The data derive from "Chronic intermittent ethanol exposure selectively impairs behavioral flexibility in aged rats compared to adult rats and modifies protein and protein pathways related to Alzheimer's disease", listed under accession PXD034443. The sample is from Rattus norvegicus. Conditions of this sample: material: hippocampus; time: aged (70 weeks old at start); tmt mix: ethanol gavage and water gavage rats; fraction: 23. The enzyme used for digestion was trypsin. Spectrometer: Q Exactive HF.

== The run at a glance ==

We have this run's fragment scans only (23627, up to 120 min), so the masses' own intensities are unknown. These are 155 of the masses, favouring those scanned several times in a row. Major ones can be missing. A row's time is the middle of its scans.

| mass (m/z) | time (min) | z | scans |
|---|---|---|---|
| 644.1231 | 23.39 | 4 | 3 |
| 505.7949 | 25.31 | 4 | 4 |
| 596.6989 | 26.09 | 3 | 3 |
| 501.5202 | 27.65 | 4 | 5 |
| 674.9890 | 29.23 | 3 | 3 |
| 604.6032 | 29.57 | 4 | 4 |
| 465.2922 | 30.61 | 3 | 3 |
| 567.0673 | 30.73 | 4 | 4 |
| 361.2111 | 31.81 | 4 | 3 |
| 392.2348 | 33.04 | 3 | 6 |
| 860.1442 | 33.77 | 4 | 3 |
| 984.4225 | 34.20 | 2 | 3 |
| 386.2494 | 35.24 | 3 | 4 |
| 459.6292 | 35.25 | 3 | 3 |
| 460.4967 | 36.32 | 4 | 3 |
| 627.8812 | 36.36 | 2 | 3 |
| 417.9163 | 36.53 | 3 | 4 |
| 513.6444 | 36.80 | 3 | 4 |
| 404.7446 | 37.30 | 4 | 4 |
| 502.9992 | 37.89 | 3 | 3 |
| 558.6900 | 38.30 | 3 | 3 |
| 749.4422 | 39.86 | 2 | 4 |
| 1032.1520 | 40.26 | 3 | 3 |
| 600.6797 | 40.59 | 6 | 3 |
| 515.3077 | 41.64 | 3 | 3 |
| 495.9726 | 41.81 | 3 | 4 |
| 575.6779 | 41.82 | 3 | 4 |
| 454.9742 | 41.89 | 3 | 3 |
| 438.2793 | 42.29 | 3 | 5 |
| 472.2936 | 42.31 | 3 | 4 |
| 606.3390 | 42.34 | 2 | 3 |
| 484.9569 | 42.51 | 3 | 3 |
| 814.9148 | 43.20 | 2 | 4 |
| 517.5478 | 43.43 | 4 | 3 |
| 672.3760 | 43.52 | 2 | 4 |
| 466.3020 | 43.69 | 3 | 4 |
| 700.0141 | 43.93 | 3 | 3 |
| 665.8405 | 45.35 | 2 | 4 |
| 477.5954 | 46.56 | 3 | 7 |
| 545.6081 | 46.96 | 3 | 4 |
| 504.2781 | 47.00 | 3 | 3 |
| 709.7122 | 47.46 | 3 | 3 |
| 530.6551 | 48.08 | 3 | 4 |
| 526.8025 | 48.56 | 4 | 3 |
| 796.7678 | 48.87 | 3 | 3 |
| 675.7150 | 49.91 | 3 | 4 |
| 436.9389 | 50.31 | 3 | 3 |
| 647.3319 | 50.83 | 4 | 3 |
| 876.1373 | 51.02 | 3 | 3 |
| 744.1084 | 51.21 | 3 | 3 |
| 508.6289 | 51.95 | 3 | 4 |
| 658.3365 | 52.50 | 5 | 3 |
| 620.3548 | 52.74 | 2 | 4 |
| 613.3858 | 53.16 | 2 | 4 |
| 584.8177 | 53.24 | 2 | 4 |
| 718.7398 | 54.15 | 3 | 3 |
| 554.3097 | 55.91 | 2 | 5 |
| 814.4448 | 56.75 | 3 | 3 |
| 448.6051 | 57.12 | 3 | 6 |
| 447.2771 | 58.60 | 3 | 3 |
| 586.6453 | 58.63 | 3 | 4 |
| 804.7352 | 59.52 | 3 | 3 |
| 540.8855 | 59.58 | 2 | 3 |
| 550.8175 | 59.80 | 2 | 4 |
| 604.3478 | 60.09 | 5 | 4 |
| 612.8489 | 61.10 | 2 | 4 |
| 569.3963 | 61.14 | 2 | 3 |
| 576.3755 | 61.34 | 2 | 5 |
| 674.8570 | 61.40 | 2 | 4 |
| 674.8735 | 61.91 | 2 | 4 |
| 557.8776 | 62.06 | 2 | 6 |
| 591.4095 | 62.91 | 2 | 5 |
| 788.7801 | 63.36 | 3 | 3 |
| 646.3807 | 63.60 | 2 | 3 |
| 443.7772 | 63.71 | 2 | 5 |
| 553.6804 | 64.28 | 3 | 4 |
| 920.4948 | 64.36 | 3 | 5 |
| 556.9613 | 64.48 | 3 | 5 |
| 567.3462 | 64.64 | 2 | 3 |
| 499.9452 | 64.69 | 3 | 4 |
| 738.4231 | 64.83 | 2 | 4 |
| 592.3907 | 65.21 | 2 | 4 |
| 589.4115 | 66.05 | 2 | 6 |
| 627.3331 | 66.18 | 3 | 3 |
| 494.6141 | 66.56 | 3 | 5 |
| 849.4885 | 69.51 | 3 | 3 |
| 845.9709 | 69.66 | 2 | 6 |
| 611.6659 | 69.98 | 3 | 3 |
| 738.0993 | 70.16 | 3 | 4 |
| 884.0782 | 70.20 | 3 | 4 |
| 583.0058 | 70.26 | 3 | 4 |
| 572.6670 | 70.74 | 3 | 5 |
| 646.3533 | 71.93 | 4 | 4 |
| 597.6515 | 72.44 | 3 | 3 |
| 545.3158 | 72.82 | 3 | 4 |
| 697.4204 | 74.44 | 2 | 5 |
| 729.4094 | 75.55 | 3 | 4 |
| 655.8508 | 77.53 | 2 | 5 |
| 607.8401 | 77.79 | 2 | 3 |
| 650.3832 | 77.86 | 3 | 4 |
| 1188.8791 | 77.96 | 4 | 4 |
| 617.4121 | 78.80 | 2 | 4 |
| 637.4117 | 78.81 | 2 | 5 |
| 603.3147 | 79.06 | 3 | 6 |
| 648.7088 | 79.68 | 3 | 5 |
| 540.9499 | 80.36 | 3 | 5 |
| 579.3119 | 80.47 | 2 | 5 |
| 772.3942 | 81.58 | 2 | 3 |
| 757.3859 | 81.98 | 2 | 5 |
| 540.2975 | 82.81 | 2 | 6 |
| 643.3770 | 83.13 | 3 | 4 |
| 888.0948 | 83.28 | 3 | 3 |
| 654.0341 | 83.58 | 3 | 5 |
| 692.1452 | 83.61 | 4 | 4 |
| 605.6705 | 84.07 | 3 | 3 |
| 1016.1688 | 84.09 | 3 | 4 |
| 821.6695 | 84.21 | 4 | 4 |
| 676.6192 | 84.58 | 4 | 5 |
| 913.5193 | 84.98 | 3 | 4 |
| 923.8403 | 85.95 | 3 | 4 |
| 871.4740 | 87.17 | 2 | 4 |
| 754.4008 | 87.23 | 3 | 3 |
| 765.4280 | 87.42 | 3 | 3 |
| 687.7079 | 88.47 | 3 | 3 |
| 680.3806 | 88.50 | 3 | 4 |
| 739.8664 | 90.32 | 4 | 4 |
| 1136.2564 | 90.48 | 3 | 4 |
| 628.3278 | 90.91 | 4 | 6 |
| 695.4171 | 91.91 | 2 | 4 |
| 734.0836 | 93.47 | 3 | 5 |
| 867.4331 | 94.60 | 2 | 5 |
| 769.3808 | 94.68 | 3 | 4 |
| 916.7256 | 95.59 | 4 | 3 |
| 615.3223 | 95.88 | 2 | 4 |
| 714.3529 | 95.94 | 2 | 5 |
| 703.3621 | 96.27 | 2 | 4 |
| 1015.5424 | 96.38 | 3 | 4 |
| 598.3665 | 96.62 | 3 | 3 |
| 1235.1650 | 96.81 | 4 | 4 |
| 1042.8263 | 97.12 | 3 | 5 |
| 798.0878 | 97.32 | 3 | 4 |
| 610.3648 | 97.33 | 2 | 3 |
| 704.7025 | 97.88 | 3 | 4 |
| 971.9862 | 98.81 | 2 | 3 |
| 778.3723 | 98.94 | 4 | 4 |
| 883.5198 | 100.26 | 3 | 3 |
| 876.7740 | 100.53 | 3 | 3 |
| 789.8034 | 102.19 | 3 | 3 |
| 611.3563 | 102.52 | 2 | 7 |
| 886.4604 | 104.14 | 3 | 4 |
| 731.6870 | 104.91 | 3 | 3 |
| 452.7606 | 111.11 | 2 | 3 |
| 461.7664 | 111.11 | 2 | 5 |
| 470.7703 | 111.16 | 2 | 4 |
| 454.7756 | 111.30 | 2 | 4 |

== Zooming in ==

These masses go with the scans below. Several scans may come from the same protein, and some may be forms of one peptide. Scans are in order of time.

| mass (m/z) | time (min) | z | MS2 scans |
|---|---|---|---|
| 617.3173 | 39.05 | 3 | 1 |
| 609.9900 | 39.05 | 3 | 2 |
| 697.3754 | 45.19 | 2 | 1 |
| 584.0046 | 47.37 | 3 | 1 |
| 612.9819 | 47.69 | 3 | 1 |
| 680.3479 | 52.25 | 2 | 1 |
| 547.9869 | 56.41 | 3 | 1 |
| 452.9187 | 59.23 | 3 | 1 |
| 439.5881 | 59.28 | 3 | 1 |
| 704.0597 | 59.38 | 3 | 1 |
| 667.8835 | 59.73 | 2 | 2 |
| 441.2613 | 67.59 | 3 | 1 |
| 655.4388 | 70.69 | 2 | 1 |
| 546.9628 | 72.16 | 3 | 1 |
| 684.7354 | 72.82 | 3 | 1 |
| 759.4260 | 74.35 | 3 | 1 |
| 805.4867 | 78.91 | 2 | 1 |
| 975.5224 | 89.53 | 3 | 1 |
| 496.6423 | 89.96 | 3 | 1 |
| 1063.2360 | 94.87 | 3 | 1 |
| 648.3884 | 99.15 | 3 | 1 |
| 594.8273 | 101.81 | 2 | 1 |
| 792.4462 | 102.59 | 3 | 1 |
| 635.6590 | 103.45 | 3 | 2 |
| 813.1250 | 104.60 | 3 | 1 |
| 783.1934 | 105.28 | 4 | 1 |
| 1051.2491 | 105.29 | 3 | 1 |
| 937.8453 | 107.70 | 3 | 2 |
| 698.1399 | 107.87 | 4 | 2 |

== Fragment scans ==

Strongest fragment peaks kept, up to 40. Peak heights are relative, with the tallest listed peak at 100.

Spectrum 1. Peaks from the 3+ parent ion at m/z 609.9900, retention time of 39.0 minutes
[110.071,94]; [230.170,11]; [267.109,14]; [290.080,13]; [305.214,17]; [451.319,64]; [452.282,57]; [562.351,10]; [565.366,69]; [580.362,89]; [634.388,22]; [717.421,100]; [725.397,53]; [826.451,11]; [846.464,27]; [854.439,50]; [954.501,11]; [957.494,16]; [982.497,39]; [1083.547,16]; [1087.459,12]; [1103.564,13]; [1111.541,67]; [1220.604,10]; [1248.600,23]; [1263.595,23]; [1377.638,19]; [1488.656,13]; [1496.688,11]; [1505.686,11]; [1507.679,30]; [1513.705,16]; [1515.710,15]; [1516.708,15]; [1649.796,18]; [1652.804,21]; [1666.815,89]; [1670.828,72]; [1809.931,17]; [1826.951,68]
Sequence: (tmtpro)-FIC(cam)EQEHEK(tmtpro) 0.99
Labelled peaks: y1 (451.319); y2 (580.362); y3 (717.421); y4 (846.464); y6 (1103.564); y7 (1263.595); b1 (452.282); b2 (565.366); b3 (725.397); b4 (854.439); b5 (982.497); b6 (1111.541); b7 (1248.600); b8 (1377.638); y2-H2O (562.351); y5-NH3 (957.494); a5 (954.501); a6 (1083.547); a7 (1220.604); EH internal (267.109); C(cam)E internal (290.080); immonium H (110.071); cleaved tag (305.214)

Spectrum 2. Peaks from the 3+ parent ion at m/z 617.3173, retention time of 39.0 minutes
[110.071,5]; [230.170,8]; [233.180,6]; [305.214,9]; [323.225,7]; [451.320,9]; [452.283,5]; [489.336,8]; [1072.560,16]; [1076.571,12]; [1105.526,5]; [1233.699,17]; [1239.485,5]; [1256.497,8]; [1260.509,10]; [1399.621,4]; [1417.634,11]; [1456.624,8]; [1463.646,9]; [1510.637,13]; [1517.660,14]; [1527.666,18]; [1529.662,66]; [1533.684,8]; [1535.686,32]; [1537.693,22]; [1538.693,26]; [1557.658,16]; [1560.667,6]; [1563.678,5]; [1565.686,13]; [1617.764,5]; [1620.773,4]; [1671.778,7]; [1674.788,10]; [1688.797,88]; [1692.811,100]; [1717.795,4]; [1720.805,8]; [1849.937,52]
Sequence: none found

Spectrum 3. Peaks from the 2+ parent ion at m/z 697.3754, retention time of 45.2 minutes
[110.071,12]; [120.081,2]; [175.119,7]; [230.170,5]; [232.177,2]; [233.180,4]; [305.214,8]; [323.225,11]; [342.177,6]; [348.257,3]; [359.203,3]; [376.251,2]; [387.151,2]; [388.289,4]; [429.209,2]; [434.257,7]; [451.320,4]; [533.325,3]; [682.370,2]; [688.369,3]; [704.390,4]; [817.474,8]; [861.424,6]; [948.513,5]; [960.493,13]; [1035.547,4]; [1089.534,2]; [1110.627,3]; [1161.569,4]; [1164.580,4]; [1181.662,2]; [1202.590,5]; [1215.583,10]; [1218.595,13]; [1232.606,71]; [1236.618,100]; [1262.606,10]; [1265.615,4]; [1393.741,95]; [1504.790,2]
Sequence: (tmtpro)-EVGGGLMSPSR 0.99
Labelled peaks: y1 (175.119); y3 (359.203); y9 (861.424); y10 (960.493); b1 (434.257); b2 (533.325); b5 (704.390); b6 (817.474); b7 (948.513); b8 (1035.547); y3-NH3 (342.177); y4-NH3 (429.209); precursor-H2O++ (688.369); precursor (1393.741); cleaved tag (305.214)

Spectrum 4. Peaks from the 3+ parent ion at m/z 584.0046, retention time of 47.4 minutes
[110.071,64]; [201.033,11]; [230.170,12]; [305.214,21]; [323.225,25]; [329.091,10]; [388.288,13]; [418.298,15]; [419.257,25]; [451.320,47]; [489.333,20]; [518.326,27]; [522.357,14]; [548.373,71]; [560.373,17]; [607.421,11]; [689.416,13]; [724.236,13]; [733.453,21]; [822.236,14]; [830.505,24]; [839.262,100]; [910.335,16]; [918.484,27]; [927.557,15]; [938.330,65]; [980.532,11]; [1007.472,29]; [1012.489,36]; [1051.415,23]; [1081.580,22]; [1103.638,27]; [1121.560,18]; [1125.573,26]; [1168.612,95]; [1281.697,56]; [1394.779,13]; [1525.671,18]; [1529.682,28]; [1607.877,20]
Sequence: (tmtpro)-LAAEDNVGQPK(tmtpro) 0.99
Labelled peaks: y1 (451.320); y2 (548.373); y4 (733.453); b1 (418.298); b2 (489.333); b3 (560.373); b4 (689.416); b6 (918.484); cleaved tag (305.214)

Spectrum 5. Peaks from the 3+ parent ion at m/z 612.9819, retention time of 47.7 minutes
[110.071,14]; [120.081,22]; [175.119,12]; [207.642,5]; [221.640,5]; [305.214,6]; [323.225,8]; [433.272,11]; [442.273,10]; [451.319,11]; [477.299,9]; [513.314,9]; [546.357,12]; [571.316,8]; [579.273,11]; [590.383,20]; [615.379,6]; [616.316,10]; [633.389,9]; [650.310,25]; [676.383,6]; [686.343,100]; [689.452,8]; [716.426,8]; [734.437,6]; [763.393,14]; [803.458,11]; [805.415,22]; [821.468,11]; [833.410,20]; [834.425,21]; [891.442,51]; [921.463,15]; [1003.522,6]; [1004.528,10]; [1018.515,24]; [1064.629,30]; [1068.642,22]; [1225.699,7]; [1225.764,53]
Sequence: (tmtpro)-HEDFIGFANAQQR 0.99
Labelled peaks: y1 (175.119); y5 (616.316); y7 (834.425); y8 (891.442); y9 (1004.528); b1 (442.273); b1++ (221.640); b2 (571.316); b3 (686.343); b4 (833.410); b6 (1003.522); a4 (805.415); immonium H (110.071); immonium F (120.081); cleaved tag (305.214)

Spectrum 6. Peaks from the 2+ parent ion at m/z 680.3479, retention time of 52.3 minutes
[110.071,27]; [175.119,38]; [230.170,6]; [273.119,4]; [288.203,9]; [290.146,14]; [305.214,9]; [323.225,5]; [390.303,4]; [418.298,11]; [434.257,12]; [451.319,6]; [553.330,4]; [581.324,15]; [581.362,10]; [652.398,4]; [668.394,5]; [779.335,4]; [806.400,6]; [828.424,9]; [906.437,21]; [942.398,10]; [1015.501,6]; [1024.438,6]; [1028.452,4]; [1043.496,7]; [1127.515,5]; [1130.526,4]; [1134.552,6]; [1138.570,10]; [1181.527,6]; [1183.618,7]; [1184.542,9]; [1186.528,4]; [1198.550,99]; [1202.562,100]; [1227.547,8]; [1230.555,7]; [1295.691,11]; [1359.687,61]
Sequence: (tmtpro)-LYSC(cam)LEDR 0.99
Labelled peaks: y1 (175.119); y2 (290.146); y6 (779.335); y7 (942.398); b1 (418.298); b2 (581.362); b3 (668.394); b4 (828.424); y2-NH3 (273.119); a1 (390.303); precursor (1359.687); cleaved tag (305.214)

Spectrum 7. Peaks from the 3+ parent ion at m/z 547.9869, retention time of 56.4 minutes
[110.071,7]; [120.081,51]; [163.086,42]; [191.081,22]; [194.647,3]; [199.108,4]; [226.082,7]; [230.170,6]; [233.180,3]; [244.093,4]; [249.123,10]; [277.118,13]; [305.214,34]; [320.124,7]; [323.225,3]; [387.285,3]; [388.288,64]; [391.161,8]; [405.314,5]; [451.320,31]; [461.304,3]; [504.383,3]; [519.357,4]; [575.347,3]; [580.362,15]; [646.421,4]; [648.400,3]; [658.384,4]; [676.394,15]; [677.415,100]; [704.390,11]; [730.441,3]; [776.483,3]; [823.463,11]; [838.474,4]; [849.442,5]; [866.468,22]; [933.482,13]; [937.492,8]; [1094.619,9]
Sequence: (tmtpro)-FGTGGAAVPEK(tmtpro) 0.90
Labelled peaks: y1 (451.320); y2 (580.362); y3 (677.415); y4 (776.483); b7 (866.468); a7 (838.474); immonium F (120.081); cleaved tag (305.214)

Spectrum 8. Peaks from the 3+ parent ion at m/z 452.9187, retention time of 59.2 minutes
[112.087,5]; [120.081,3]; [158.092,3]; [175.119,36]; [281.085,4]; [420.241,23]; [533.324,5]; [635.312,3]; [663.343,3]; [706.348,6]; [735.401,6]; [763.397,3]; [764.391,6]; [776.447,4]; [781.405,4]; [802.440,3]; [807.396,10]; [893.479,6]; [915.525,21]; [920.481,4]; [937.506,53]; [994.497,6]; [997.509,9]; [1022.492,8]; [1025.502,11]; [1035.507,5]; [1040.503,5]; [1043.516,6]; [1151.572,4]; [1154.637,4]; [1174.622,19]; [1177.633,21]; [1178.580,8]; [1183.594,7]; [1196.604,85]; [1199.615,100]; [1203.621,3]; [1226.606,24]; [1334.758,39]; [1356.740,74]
Sequence: (tmtpro)-DITAALAAER with a sodium ion in place of a proton (+21.982 Da); the site is not settled 0.40
Labelled peaks: y1 (175.119); y9 (937.506); b1 (420.241); b2 (533.324); b5 (776.447); y1-NH3 (158.092); y6-NH3 (635.312); y7-NH3 (706.348); y8-NH3 (807.396); y9-NH3 (920.481); precursor (1356.740); immonium R-NH3 (112.087)

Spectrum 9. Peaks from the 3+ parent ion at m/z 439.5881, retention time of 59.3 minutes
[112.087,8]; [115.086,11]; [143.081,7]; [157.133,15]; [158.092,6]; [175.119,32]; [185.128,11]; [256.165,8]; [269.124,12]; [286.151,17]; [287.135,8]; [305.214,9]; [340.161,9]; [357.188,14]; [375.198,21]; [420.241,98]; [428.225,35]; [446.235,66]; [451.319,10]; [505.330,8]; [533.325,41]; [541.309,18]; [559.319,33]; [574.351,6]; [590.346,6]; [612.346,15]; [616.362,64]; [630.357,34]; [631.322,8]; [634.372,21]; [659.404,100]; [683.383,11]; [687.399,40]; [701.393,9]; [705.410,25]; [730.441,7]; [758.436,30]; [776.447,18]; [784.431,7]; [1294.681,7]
Sequence: (tmtpro)-DITAALAAE(-h2o)R 0.85
Labelled peaks: y1 (175.119); y2 (286.151); y3 (357.188); y4 (428.225); y5 (541.309); y6 (612.346); y7 (683.383); y8 (784.431); b1 (420.241); b2 (533.325); b3 (634.372); b4 (705.410); b5 (776.447); y1-NH3 (158.092); y2-NH3 (269.124); y3-NH3 (340.161); b3-H2O (616.362); b4-H2O (687.399); b5-H2O (758.436); a2 (505.330); AA-CO internal (115.086); AA internal (143.081); AL-CO internal (157.133); AL internal (185.128); AAL internal (256.165); immonium R-NH3 (112.087); cleaved tag (305.214)

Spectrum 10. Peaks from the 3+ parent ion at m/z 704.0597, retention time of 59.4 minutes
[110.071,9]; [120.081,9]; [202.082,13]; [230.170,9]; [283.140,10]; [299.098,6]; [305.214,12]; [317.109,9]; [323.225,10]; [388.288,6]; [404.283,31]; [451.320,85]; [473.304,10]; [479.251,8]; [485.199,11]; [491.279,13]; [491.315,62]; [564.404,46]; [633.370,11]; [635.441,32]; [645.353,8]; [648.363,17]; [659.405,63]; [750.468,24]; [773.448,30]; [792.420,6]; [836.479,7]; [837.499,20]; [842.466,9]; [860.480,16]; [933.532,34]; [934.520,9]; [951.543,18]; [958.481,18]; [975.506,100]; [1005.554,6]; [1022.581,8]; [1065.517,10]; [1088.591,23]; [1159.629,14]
Sequence: (tmtpro)-VSPANSDLANSDALK(tmtpro) 0.99
Labelled peaks: y1 (451.320); y2 (564.404); y3 (635.441); y4 (750.468); y5 (837.499); y6 (951.543); y7 (1022.581); b1 (404.283); b2 (491.315); b4 (659.405); b5 (773.448); b6 (860.480); b7 (975.506); b8 (1088.591); b9 (1159.629); y6-H2O (933.532); y6-NH3 (934.520); y7-NH3 (1005.554); b2-H2O (473.304); b6-H2O (842.466); b7-NH3 (958.481); NS internal (202.082); PAN internal (283.140); NSD-H2O internal (299.098); NSD internal (317.109); PANSD internal (485.199); cleaved tag (305.214)

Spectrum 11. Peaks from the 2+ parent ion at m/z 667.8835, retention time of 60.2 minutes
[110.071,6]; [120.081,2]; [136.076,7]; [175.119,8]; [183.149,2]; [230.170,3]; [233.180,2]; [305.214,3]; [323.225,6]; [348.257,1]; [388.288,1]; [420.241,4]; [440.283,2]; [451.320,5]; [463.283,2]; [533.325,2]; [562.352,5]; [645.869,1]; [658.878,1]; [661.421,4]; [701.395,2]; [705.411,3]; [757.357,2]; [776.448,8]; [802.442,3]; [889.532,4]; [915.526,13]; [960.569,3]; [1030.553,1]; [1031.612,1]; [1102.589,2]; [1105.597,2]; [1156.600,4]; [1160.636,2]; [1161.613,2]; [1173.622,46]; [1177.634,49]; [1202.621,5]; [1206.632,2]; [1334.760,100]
Compared with scan 9, the neutral mass is about 18.01 Da heavier. Shared peaks include that scan's b1, b2, b4, b5 and y1. Shifted by that mass: scan 9's y7 to 701.395, y8 to 802.442.
Sequence: (tmtpro)-DITAALAAER 0.99
Labelled peaks: y1 (175.119); y7 (701.395); y8 (802.442); y9 (915.526); b1 (420.241); b2 (533.325); b4 (705.411); b5 (776.448); b6 (889.532); b7 (960.569); b8 (1031.612); precursor-H2O++ (658.878); precursor (1334.760); cleaved tag (305.214)

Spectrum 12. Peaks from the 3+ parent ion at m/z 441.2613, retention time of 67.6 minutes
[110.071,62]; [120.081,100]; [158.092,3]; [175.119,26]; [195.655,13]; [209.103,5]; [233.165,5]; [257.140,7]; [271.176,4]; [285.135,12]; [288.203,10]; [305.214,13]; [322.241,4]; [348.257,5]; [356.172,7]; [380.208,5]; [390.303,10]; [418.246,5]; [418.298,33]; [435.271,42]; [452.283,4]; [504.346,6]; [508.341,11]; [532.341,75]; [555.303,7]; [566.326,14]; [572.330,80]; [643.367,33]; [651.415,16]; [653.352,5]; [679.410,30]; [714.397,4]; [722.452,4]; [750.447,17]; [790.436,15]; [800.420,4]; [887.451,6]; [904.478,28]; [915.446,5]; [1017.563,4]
Sequence: (tmtpro)-INFAHFLR 0.99
Labelled peaks: y1 (175.119); y2 (288.203); y3 (435.271); y4 (572.330); y5 (643.367); y6 (790.436); y7 (904.478); b1 (418.298); b2 (532.341); b3 (679.410); b4 (750.447); y1-NH3 (158.092); y2-NH3 (271.176); y3-NH3 (418.246); y4-NH3 (555.303); y7-NH3 (887.451); a1 (390.303); a2 (504.346); a3 (651.415); a4 (722.452); AH internal (209.103); HF-CO internal (257.140); HF internal (285.135); FAH internal (356.172); immonium H (110.071); immonium F (120.081); cleaved tag (305.214)

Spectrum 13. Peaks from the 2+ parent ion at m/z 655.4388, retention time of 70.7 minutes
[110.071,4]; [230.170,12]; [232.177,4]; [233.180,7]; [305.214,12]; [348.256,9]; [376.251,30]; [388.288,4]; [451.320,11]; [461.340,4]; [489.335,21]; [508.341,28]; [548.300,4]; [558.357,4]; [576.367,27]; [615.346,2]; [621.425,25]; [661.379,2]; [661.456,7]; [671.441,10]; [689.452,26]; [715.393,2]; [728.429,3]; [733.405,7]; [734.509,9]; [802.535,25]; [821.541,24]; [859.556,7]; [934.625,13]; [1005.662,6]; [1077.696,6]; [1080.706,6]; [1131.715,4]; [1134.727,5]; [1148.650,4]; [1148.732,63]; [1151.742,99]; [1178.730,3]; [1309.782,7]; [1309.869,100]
Sequence: (tmtpro)-AISILGK(tmtpro) 0.50; alternatively (tmtpro)-ALSLIGK(tmtpro) 0.25; alternatively (tmtpro)-AISLLGK(tmtpro) 0.25
Leucine and isoleucine cannot be told apart here.
Labelled peaks (top candidate): y1 (451.320); y2 (508.341); y3 (621.425); y4 (734.509); y5 (821.541); y6 (934.625); b1 (376.251); b2 (489.335); b3 (576.367); b4 (689.452); b5 (802.535); b6 (859.556); b3-H2O (558.357); b4-H2O (671.441); a1 (348.256); a2 (461.340); a4 (661.456); precursor (1309.869); cleaved tag (305.214)

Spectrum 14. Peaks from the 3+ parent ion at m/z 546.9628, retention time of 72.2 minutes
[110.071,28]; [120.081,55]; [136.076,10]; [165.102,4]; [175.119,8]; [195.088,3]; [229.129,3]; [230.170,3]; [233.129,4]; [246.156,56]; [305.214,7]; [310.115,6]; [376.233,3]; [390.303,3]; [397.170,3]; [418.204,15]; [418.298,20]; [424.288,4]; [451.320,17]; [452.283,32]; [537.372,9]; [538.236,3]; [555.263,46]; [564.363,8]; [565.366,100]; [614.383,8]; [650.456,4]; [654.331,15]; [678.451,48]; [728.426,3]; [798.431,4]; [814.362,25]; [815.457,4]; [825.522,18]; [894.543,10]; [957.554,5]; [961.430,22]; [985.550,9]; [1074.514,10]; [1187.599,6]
Sequence: (tmtpro)-FLLFC(cam)VHGDAR 0.99
Labelled peaks: y1 (175.119); y2 (246.156); y4 (418.204); y5 (555.263); y6 (654.331); y7 (814.362); y8 (961.430); y9 (1074.514); y10 (1187.599); b1 (452.283); b2 (565.366); b3 (678.451); b4 (825.522); b5 (985.550); y2-NH3 (229.129); y5-NH3 (538.236); a1 (424.288); a2 (537.372); a3 (650.456); a5 (957.554); HG internal (195.088); HGD internal (310.115); immonium H (110.071); immonium F (120.081); cleaved tag (305.214)

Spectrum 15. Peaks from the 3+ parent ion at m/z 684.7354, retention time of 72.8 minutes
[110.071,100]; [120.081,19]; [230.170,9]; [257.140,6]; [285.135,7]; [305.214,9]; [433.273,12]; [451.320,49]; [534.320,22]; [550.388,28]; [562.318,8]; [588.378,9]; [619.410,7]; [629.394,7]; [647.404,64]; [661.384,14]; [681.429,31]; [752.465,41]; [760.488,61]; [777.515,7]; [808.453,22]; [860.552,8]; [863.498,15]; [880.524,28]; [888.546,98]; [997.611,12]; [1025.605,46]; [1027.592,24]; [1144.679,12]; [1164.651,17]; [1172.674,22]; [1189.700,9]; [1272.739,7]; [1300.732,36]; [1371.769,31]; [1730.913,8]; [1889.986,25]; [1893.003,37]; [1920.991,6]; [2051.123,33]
Sequence: (tmtpro)-QTLIQHFQAMVK(tmtpro) 0.99
Labelled peaks: y1 (451.320); y2 (550.388); y3 (681.429); y4 (752.465); y5 (880.524); y6 (1027.592); y7 (1164.651); b1 (433.273); b2 (534.320); b3 (647.404); b4 (760.488); b5 (888.546); b6 (1025.605); b7 (1172.674); b8 (1300.732); b9 (1371.769); y5-NH3 (863.498); b3-H2O (629.394); a3 (619.410); a5 (860.552); a6 (997.611); a7 (1144.679); a8 (1272.739); HF-CO internal (257.140); HF internal (285.135); immonium H (110.071); immonium F (120.081); cleaved tag (305.214)

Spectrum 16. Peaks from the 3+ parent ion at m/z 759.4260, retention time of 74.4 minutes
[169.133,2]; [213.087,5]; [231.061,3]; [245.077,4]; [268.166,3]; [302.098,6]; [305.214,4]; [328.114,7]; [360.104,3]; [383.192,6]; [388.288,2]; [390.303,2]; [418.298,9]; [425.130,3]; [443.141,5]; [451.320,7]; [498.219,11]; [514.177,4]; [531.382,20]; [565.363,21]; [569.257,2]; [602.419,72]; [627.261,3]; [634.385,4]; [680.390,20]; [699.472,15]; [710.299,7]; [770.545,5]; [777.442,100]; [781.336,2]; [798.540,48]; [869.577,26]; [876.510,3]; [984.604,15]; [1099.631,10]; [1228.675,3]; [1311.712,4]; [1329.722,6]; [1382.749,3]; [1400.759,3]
Sequence: (tmtpro)-LIAPVADDETAVPN(deam)NK(tmtpro) 0.99
Labelled peaks: y1 (451.320); y2 (565.363); y3 (680.390); y4 (777.442); y5 (876.510); b1 (418.298); b2 (531.382); b3 (602.419); b4 (699.472); b5 (798.540); b6 (869.577); b7 (984.604); b8 (1099.631); b9 (1228.675); b10 (1329.722); b11 (1400.759); b10-H2O (1311.712); b11-H2O (1382.749); a1 (390.303); a5 (770.545); PN(deam) internal (213.087); DD internal (231.061); DE internal (245.077); APV internal (268.166); ADD internal (302.098); DDE internal (360.104); PVAD internal (383.192); PVADD internal (498.219); PVADDE internal (627.261); cleaved tag (305.214)

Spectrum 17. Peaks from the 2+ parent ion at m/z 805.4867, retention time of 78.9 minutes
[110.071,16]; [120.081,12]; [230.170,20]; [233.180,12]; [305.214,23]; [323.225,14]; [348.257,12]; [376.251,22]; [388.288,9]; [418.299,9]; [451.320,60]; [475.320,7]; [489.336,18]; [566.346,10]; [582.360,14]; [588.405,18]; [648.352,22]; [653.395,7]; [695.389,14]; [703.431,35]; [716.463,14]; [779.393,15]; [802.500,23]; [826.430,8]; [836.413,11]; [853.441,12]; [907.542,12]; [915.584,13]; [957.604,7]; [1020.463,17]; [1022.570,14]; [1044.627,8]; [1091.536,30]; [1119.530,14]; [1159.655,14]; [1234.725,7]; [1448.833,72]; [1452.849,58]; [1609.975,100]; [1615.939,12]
Sequence: (tmtpro)-ALVDVLEDK(tmtpro) 0.65; alternatively (tmtpro)-ALVDVIEDK(tmtpro) 0.30
Leucine and isoleucine cannot be told apart here.
Labelled peaks (top candidate): y1 (451.320); y2 (566.346); y3 (695.389); y5 (907.542); y6 (1022.570); y8 (1234.725); b1 (376.251); b2 (489.336); b3 (588.405); b4 (703.431); b5 (802.500); b6 (915.584); b7 (1044.627); b8 (1159.655); a1 (348.257); precursor (1609.975); cleaved tag (305.214)

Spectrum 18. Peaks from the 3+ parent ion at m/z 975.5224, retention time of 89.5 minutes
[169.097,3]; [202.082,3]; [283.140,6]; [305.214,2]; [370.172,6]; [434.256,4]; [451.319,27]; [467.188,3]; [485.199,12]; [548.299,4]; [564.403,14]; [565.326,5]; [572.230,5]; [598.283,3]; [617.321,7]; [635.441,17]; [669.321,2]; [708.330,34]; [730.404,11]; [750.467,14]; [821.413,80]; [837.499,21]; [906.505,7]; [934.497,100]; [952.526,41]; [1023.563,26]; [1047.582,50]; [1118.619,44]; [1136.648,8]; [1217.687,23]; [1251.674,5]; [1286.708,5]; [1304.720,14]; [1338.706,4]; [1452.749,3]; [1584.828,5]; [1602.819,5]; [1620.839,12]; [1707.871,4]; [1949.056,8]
Compared with scan 10, this peptide measures about 814.39 Da heavier. The peaks in common include scan 10's y1, y2, y3, y4 and y5.
Sequence: (tmtpro)-ENC(cam)LILAVSPANSDLAN(deam)SDALK(tmtpro) 0.99
Labelled peaks: y1 (451.319); y2 (564.403); y3 (635.441); y4 (750.467); y5 (837.499); y6 (952.526); y7 (1023.563); y8 (1136.648); y9 (1251.674); y10 (1338.706); y11 (1452.749); y13 (1620.839); y14 (1707.871); b1 (434.256); b2 (548.299); b3 (708.330); b4 (821.413); b5 (934.497); b6 (1047.582); b7 (1118.619); b8 (1217.687); b9 (1304.720); y13-H2O (1602.819); b9-H2O (1286.708); a5 (906.505); PA internal (169.097); NS internal (202.082); PAN internal (283.140); SPAN internal (370.172); PANSD internal (485.199); PANSDL internal (598.283); cleaved tag (305.214)

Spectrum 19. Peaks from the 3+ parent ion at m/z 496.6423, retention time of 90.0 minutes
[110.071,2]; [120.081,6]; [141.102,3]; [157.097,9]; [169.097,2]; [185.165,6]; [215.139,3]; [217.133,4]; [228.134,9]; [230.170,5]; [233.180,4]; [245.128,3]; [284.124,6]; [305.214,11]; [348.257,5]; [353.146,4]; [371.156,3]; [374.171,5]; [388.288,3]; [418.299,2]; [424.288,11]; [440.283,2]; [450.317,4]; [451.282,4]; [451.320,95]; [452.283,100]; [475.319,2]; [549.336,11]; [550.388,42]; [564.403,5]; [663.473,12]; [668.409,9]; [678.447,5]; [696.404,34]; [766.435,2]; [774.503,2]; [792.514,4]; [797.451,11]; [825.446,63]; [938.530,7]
Sequence: (tmtpro)-FPFELVK(tmtpro) 0.50; alternatively (tmtpro)-FPFEIVK(tmtpro) 0.50
Leucine and isoleucine cannot be told apart here.
Labelled peaks (top candidate): y1 (451.320); y2 (550.388); y3 (663.473); y4 (792.514); b1 (452.283); b2 (549.336); b3 (696.404); b4 (825.446); b5 (938.530); y4-H2O (774.503); a1 (424.288); a3 (668.409); a4 (797.451); PF-CO internal (217.133); PF internal (245.128); PFE internal (374.171); immonium F (120.081); cleaved tag (305.214)

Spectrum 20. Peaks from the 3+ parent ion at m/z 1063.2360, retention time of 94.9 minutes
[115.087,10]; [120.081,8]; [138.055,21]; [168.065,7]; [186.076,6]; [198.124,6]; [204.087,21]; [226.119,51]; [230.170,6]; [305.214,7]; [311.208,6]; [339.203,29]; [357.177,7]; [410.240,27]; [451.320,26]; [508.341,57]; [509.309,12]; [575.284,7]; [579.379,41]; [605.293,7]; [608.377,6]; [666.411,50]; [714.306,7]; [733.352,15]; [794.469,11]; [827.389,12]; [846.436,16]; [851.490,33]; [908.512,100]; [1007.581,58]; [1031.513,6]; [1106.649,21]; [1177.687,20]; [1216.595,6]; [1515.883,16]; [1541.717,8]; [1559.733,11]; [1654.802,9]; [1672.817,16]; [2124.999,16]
Sequence: LQDAFSAIGQNADLDLPQIAVVGGQSAGK(tmtpro) 0.99
Labelled peaks: y1 (451.320); y2 (508.341); y3 (579.379); y4 (666.411); y5 (794.469); y6 (851.490); y7 (908.512); y8 (1007.581); y9 (1106.649); y10 (1177.687); y13 (1515.883); b3 (357.177); b5 (575.284); b7 (733.352); b8 (846.436); b10 (1031.513); b12 (1216.595); b15 (1559.733); b16 (1672.817); b15-H2O (1541.717); b16-H2O (1654.802); PQ-CO internal (198.124); PQ internal (226.119); LPQ internal (339.203); PQIA internal (410.240); PQIAV internal (509.309); PQIAVV internal (608.377); immonium F (120.081); cleaved tag (305.214)

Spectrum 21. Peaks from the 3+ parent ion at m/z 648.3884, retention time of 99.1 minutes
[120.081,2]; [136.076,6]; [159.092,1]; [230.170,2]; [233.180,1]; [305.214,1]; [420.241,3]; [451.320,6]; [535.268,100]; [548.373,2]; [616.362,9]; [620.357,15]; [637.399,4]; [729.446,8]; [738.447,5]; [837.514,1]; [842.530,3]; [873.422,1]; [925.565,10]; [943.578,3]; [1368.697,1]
Sequence: (tmtpro)-PVDILTYVTWK(tmtpro) 0.99
Labelled peaks: y1 (451.320); y2 (637.399); y3 (738.447); y4 (837.514); b3 (616.362); b4 (729.446); b5 (842.530); b6 (943.578); b6-H2O (925.565); immonium Y (136.076); immonium W (159.092); cleaved tag (305.214)

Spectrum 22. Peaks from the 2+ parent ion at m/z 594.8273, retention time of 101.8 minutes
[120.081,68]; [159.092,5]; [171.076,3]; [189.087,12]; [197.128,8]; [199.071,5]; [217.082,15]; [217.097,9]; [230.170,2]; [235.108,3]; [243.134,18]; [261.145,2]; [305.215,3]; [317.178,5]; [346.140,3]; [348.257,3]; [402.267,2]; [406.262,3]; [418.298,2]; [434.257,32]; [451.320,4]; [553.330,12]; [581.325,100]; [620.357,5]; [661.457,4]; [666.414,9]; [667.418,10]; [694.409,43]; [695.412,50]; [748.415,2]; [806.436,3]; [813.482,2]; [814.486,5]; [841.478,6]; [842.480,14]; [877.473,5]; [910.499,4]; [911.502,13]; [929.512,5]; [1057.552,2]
Sequence: (tmtpro)-EFIFSEL 0.99
Labelled peaks: y2 (261.145); b1 (434.257); b2 (581.325); b3 (694.409); b4 (841.478); b6 (1057.552); y2-H2O (243.134); b5-H2O (910.499); a1 (406.262); a2 (553.330); a3 (666.414); a4 (813.482); SE-CO internal (189.087); SE-H2O internal (199.071); SE internal (217.082); FS-H2O internal (217.097); FS internal (235.108); immonium F (120.081); cleaved tag (305.215)

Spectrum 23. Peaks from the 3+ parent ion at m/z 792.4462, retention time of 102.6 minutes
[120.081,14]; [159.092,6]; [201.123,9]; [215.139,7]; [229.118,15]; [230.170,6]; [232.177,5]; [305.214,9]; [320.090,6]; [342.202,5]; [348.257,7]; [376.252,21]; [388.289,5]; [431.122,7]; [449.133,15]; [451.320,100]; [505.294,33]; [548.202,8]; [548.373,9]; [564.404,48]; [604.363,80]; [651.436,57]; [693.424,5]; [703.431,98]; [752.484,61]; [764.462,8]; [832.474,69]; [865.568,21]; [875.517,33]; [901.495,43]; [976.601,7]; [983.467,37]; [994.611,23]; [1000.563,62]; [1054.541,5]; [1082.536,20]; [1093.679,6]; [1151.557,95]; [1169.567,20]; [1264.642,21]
Sequence: (tmtpro)-AEVVEC(triox)VSLVELTSLK(tmtpro) 0.90
Labelled peaks: y1 (451.320); y2 (564.404); y3 (651.436); y4 (752.484); y5 (865.568); y6 (994.611); y7 (1093.679); b1 (376.252); b2 (505.294); b3 (604.363); b4 (703.431); b5 (832.474); b6 (983.467); b7 (1082.536); b8 (1169.567); y6-H2O (976.601); b8-H2O (1151.557); b9-H2O (1264.642); a1 (348.257); a7 (1054.541); SL internal (201.123); LT internal (215.139); EV internal (229.118); LVE internal (342.202); cleaved tag (305.214)

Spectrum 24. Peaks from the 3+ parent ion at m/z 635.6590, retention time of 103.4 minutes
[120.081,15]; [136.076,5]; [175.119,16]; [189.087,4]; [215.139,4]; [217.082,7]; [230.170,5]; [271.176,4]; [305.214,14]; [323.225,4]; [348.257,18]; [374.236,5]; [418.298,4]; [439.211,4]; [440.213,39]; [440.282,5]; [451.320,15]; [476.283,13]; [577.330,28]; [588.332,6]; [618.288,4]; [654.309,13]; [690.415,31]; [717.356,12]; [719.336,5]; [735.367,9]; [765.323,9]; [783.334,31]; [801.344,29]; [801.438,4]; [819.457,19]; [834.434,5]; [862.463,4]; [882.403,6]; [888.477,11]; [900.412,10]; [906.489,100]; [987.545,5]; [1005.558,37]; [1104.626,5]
Sequence: (tmtpro)-C(triox)VDMVVSELTSTIR 0.85
Labelled peaks: y1 (175.119); y4 (476.283); y5 (577.330); y6 (690.415); y7 (819.457); y8 (906.489); y9 (1005.558); y10 (1104.626); b4 (801.344); b5 (900.412); y2-NH3 (271.176); y8-H2O (888.477); y9-H2O (987.545); b4-H2O (783.334); b5-H2O (882.403); TS internal (189.087); LT internal (215.139); SE internal (217.082); cleaved tag (305.214)

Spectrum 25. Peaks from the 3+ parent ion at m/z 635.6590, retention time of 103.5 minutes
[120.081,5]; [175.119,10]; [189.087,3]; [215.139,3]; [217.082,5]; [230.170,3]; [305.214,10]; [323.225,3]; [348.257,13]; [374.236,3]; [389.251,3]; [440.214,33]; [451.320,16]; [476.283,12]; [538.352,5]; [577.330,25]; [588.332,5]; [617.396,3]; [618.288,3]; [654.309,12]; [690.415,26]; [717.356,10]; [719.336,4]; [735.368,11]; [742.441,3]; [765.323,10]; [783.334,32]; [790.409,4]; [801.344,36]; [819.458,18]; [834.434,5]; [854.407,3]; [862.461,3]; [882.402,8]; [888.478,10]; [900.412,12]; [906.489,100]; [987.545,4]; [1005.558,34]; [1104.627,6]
The same precursor as scan 24 and at about the same time. Shared peaks include scan 24's y1, y4, y5, y6, y7, y8, y9 and y10.
Sequence: (tmtpro)-C(triox)VDMVVSELTSTIR 0.85
Labelled peaks: y1 (175.119); y3 (389.251); y4 (476.283); y5 (577.330); y6 (690.415); y7 (819.458); y8 (906.489); y9 (1005.558); y10 (1104.627); b4 (801.344); b5 (900.412); y8-H2O (888.478); y9-H2O (987.545); b4-H2O (783.334); b5-H2O (882.402); TS internal (189.087); LT internal (215.139); SE internal (217.082); cleaved tag (305.214)

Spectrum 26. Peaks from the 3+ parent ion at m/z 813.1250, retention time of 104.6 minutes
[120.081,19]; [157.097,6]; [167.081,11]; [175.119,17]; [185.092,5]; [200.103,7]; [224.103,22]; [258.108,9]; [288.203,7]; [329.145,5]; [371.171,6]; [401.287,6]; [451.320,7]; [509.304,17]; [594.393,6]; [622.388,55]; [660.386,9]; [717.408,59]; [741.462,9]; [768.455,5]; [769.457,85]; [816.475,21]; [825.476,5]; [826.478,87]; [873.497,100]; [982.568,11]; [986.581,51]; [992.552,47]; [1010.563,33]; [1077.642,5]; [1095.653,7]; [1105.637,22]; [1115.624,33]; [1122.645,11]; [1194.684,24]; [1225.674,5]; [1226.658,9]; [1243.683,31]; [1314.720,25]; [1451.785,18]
Sequence: (tmtpro)-GFLFGPSLAQELGVGC(cam)VLIR 0.99
Labelled peaks: y1 (175.119); y2 (288.203); y3 (401.287); y5 (660.386); y6 (717.408); y7 (816.475); y8 (873.497); y9 (986.581); y10 (1115.624); y11 (1243.683); y12 (1314.720); b2 (509.304); b3 (622.388); b4 (769.457); b5 (826.478); b7 (1010.563); b9 (1194.684); b11 (1451.785); y11-H2O (1225.674); y11-NH3 (1226.658); b7-H2O (992.552); b8-H2O (1105.637); a3 (594.393); a4 (741.462); a7 (982.568); GV internal (157.097); PS-H2O internal (167.081); PS internal (185.092); AQ internal (200.103); QE internal (258.108); AQE internal (329.145); immonium F (120.081)

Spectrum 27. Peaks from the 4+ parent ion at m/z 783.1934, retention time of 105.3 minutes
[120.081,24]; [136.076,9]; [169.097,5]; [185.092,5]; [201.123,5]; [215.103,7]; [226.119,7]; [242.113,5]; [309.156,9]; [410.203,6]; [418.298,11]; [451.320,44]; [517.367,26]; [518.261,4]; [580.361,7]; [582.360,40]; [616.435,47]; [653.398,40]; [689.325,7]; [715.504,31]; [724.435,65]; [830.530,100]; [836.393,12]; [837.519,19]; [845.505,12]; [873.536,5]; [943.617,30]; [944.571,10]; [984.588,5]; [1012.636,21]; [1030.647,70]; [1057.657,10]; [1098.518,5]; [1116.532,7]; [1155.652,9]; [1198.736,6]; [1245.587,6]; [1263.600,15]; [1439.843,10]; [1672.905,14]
Sequence: (tmtpro)-LVVVDISPAGTTPGSYLGNFIAAMK(tmtpro) 0.99
Labelled peaks: y1 (451.320); y2 (582.360); y3 (653.398); y4 (724.435); y5 (837.519); y6 (984.588); y8 (1155.652); y13 (1672.905); b1 (418.298); b2 (517.367); b3 (616.435); b4 (715.504); b5 (830.530); b6 (943.617); b7 (1030.647); b9 (1198.736); b7-H2O (1012.636); b12-H2O (1439.843); PA internal (169.097); SP internal (185.092); IS internal (201.123); VD internal (215.103); PAG internal (226.119); PGS internal (242.113); PGSYL internal (518.261); immonium F (120.081); immonium Y (136.076)

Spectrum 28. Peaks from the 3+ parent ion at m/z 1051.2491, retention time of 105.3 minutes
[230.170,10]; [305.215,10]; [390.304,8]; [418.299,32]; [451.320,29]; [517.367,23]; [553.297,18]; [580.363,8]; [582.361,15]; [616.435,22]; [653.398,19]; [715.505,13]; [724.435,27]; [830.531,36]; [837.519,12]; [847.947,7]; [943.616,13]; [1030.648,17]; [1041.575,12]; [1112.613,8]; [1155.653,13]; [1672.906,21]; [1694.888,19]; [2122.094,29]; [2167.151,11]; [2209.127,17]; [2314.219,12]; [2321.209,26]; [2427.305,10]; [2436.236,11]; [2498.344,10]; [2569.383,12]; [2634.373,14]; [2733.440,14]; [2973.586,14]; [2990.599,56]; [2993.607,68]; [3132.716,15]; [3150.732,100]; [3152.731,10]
Sequence: no confident match

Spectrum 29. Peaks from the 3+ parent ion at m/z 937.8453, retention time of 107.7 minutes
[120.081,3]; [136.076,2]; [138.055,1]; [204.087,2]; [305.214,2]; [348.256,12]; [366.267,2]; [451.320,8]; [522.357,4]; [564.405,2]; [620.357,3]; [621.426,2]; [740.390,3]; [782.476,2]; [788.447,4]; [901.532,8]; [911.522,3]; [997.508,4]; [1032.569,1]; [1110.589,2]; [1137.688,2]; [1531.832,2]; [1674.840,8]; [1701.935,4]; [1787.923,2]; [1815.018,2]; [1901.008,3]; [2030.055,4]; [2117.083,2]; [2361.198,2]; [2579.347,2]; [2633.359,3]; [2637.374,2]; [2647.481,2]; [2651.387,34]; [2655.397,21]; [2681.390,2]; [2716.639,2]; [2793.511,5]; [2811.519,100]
Sequence: (tmtpro)-GYTNWAIGLSVADLIESMLK(tmtpro), carrying a sodium ion in place of a proton (+21.982 Da) at an undetermined site 0.90
Labelled peaks: y1 (451.320); y2 (564.405); y4 (782.476); y5 (911.522); y7 (1137.688); y11 (1531.832); y13 (1701.935); y14 (1815.018); b4 (740.390); b6 (997.508); b7 (1110.589); b13 (1674.840); b14 (1787.923); b15 (1901.008); b16 (2030.055); b17 (2117.083); b19 (2361.198); precursor (2811.519); immonium Y (136.076); cleaved tag (305.214)

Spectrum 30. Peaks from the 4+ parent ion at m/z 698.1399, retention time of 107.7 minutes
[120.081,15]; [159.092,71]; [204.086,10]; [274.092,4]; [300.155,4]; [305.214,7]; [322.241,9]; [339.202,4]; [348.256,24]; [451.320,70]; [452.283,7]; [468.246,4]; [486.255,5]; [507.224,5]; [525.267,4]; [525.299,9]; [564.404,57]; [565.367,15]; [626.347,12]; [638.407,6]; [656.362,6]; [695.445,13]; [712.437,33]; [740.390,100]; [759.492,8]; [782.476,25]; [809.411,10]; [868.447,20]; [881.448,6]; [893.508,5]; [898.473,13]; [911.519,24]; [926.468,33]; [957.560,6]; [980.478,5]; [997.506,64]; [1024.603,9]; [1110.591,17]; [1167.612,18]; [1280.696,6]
Compared with scan 29, this peptide measures about 21.98 Da lighter. The peaks in common include scan 29's b4, b6, b7, y1, y2, y4 and y5.
Sequence: (tmtpro)-GYTNWAIGLSVADLIESMLK(tmtpro) 0.99
Labelled peaks: y1 (451.320); y2 (564.404); y3 (695.445); y4 (782.476); y5 (911.519); y6 (1024.603); b2 (525.299); b3 (626.347); b4 (740.390); b5 (926.468); b6 (997.506); b7 (1110.591); b8 (1167.612); b9 (1280.696); y5-H2O (893.508); b6-NH3 (980.478); a5 (898.473); ADL internal (300.155); immonium W (159.092); cleaved tag (305.214)

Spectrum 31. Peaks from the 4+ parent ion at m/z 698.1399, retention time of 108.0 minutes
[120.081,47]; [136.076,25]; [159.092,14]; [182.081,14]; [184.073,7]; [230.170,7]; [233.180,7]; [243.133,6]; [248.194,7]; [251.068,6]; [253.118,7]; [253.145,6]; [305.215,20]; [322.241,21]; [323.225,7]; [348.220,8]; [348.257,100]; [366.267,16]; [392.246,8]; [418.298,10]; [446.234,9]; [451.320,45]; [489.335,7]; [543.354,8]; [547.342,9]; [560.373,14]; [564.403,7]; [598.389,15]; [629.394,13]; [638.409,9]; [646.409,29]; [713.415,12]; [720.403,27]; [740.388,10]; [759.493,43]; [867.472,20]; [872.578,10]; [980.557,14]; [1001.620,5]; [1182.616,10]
The same precursor as scan 30 and at about the same time. Recurring here: scan 30's b4, y1 and y2.
Sequence: (tmtpro)-GYTNWAIGLSVADLIESMLK(tmtpro) 0.60
Labelled peaks: y1 (451.320); y2 (564.403); y3++ (348.220); b4 (740.388); immonium Y (136.076); immonium W (159.092); cleaved tag (305.215)

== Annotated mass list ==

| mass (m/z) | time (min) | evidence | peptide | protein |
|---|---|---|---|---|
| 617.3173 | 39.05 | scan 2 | unassigned | - |
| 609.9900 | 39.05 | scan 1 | (tmtpro)-FIC(cam)EQEHEK(tmtpro) | Hsph1 |
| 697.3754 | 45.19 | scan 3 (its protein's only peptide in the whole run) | (tmtpro)-EVGGGLMSPSR | C2cd4c (rests on one peptide) |
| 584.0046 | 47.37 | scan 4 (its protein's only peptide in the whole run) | (tmtpro)-LAAEDNVGQPK(tmtpro) | Chml (rests on one peptide) |
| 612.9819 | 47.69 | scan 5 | (tmtpro)-HEDFIGFANAQQR | Dnm1 (or a close relative) |
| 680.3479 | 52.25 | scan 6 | (tmtpro)-LYSC(cam)LEDR | Ckap5 |
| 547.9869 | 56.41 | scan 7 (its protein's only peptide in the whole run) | (tmtpro)-FGTGGAAVPEK(tmtpro) | Eloa (rests on one peptide) |
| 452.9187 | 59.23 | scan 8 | (tmtpro)-DITAALAAER, carrying a sodium ion in place of a proton (+21.982 Da) at an undetermined site (only a guess) | Dnm1, if the peptide is right |
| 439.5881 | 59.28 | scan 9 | (tmtpro)-DITAALAAE(-h2o)R | Dnm1 |
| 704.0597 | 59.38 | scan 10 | (tmtpro)-VSPANSDLANSDALK(tmtpro) | Dnm1 |
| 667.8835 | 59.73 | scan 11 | (tmtpro)-DITAALAAER | Dnm1 |
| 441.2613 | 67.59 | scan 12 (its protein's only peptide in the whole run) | (tmtpro)-INFAHFLR | Lrrtm2 (rests on one peptide) |
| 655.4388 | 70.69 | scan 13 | (tmtpro)-AISILGK(tmtpro) (I or L uncertain) | Ldhb (or a close relative) |
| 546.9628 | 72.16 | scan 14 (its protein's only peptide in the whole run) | (tmtpro)-FLLFC(cam)VHGDAR | Mark1 (rests on one peptide) |
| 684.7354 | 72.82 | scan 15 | (tmtpro)-QTLIQHFQAMVK(tmtpro) | Aplp2 |
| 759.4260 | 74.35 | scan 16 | (tmtpro)-LIAPVADDETAVPN(deam)NK(tmtpro) | Ldhb |
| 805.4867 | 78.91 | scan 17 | (tmtpro)-ALVDVLEDK(tmtpro) (I or L uncertain) | Ldhb (or a close relative) |
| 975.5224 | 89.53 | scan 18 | (tmtpro)-ENC(cam)LILAVSPANSDLAN(deam)SDALK(tmtpro) | Dnm1 |
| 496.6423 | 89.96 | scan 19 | (tmtpro)-FPFELVK(tmtpro) (I or L uncertain) | Dnm1 (or a close relative) |
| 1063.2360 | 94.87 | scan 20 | LQDAFSAIGQNADLDLPQIAVVGGQSAGK(tmtpro) | Dnm1 |
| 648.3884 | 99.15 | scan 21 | (tmtpro)-PVDILTYVTWK(tmtpro) | Ldhb |
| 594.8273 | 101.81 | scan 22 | (tmtpro)-EFIFSEL | Dnm1 |
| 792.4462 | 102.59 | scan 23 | (tmtpro)-AEVVEC(triox)VSLVELTSLK(tmtpro) | Aprt |
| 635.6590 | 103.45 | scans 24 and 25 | (tmtpro)-C(triox)VDMVVSELTSTIR | Dnm1 |
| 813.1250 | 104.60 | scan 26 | (tmtpro)-GFLFGPSLAQELGVGC(cam)VLIR | Aprt |
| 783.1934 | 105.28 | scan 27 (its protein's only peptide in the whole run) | (tmtpro)-LVVVDISPAGTTPGSYLGNFIAAMK(tmtpro) | Abhd11 (rests on one peptide) |
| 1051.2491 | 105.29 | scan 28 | unassigned | - |
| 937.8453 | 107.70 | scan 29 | (tmtpro)-GYTNWAIGLSVADLIESMLK(tmtpro), carrying a sodium ion in place of a proton (+21.982 Da) at an undetermined site | Ldhb |
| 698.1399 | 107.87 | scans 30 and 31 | (tmtpro)-GYTNWAIGLSVADLIESMLK(tmtpro) | Ldhb |

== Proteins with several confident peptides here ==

- Scans 5, 9, 10, 11, 18, 19, 20, 22, 24 and 25: 8 peptides of Dynamin-1 (Dnm1, P21575). These scans cover residues 16-44, 167-188, 247-256, 370-376, 427-440, 490-502 and 695-701 of its 864 residues. 2 of the peptides could also come from a close relative. Scan 8 may belong here too.
- Scans 13, 16, 17, 21, 29 and 30: 5 peptides of L-lactate dehydrogenase B chain (Ldhb, P42123). These scans cover residues 8-23, 37-43, 50-58, 140-150 and 247-266 of its 334 residues. 2 of the peptides could also come from a close relative. Scan 31 may belong here too.
- Scans 23 and 26: 2 peptides of Adenine phosphoribosyltransferase (Aprt, P36972). These scans cover residues 68-87 and 148-163 of its 180 residues.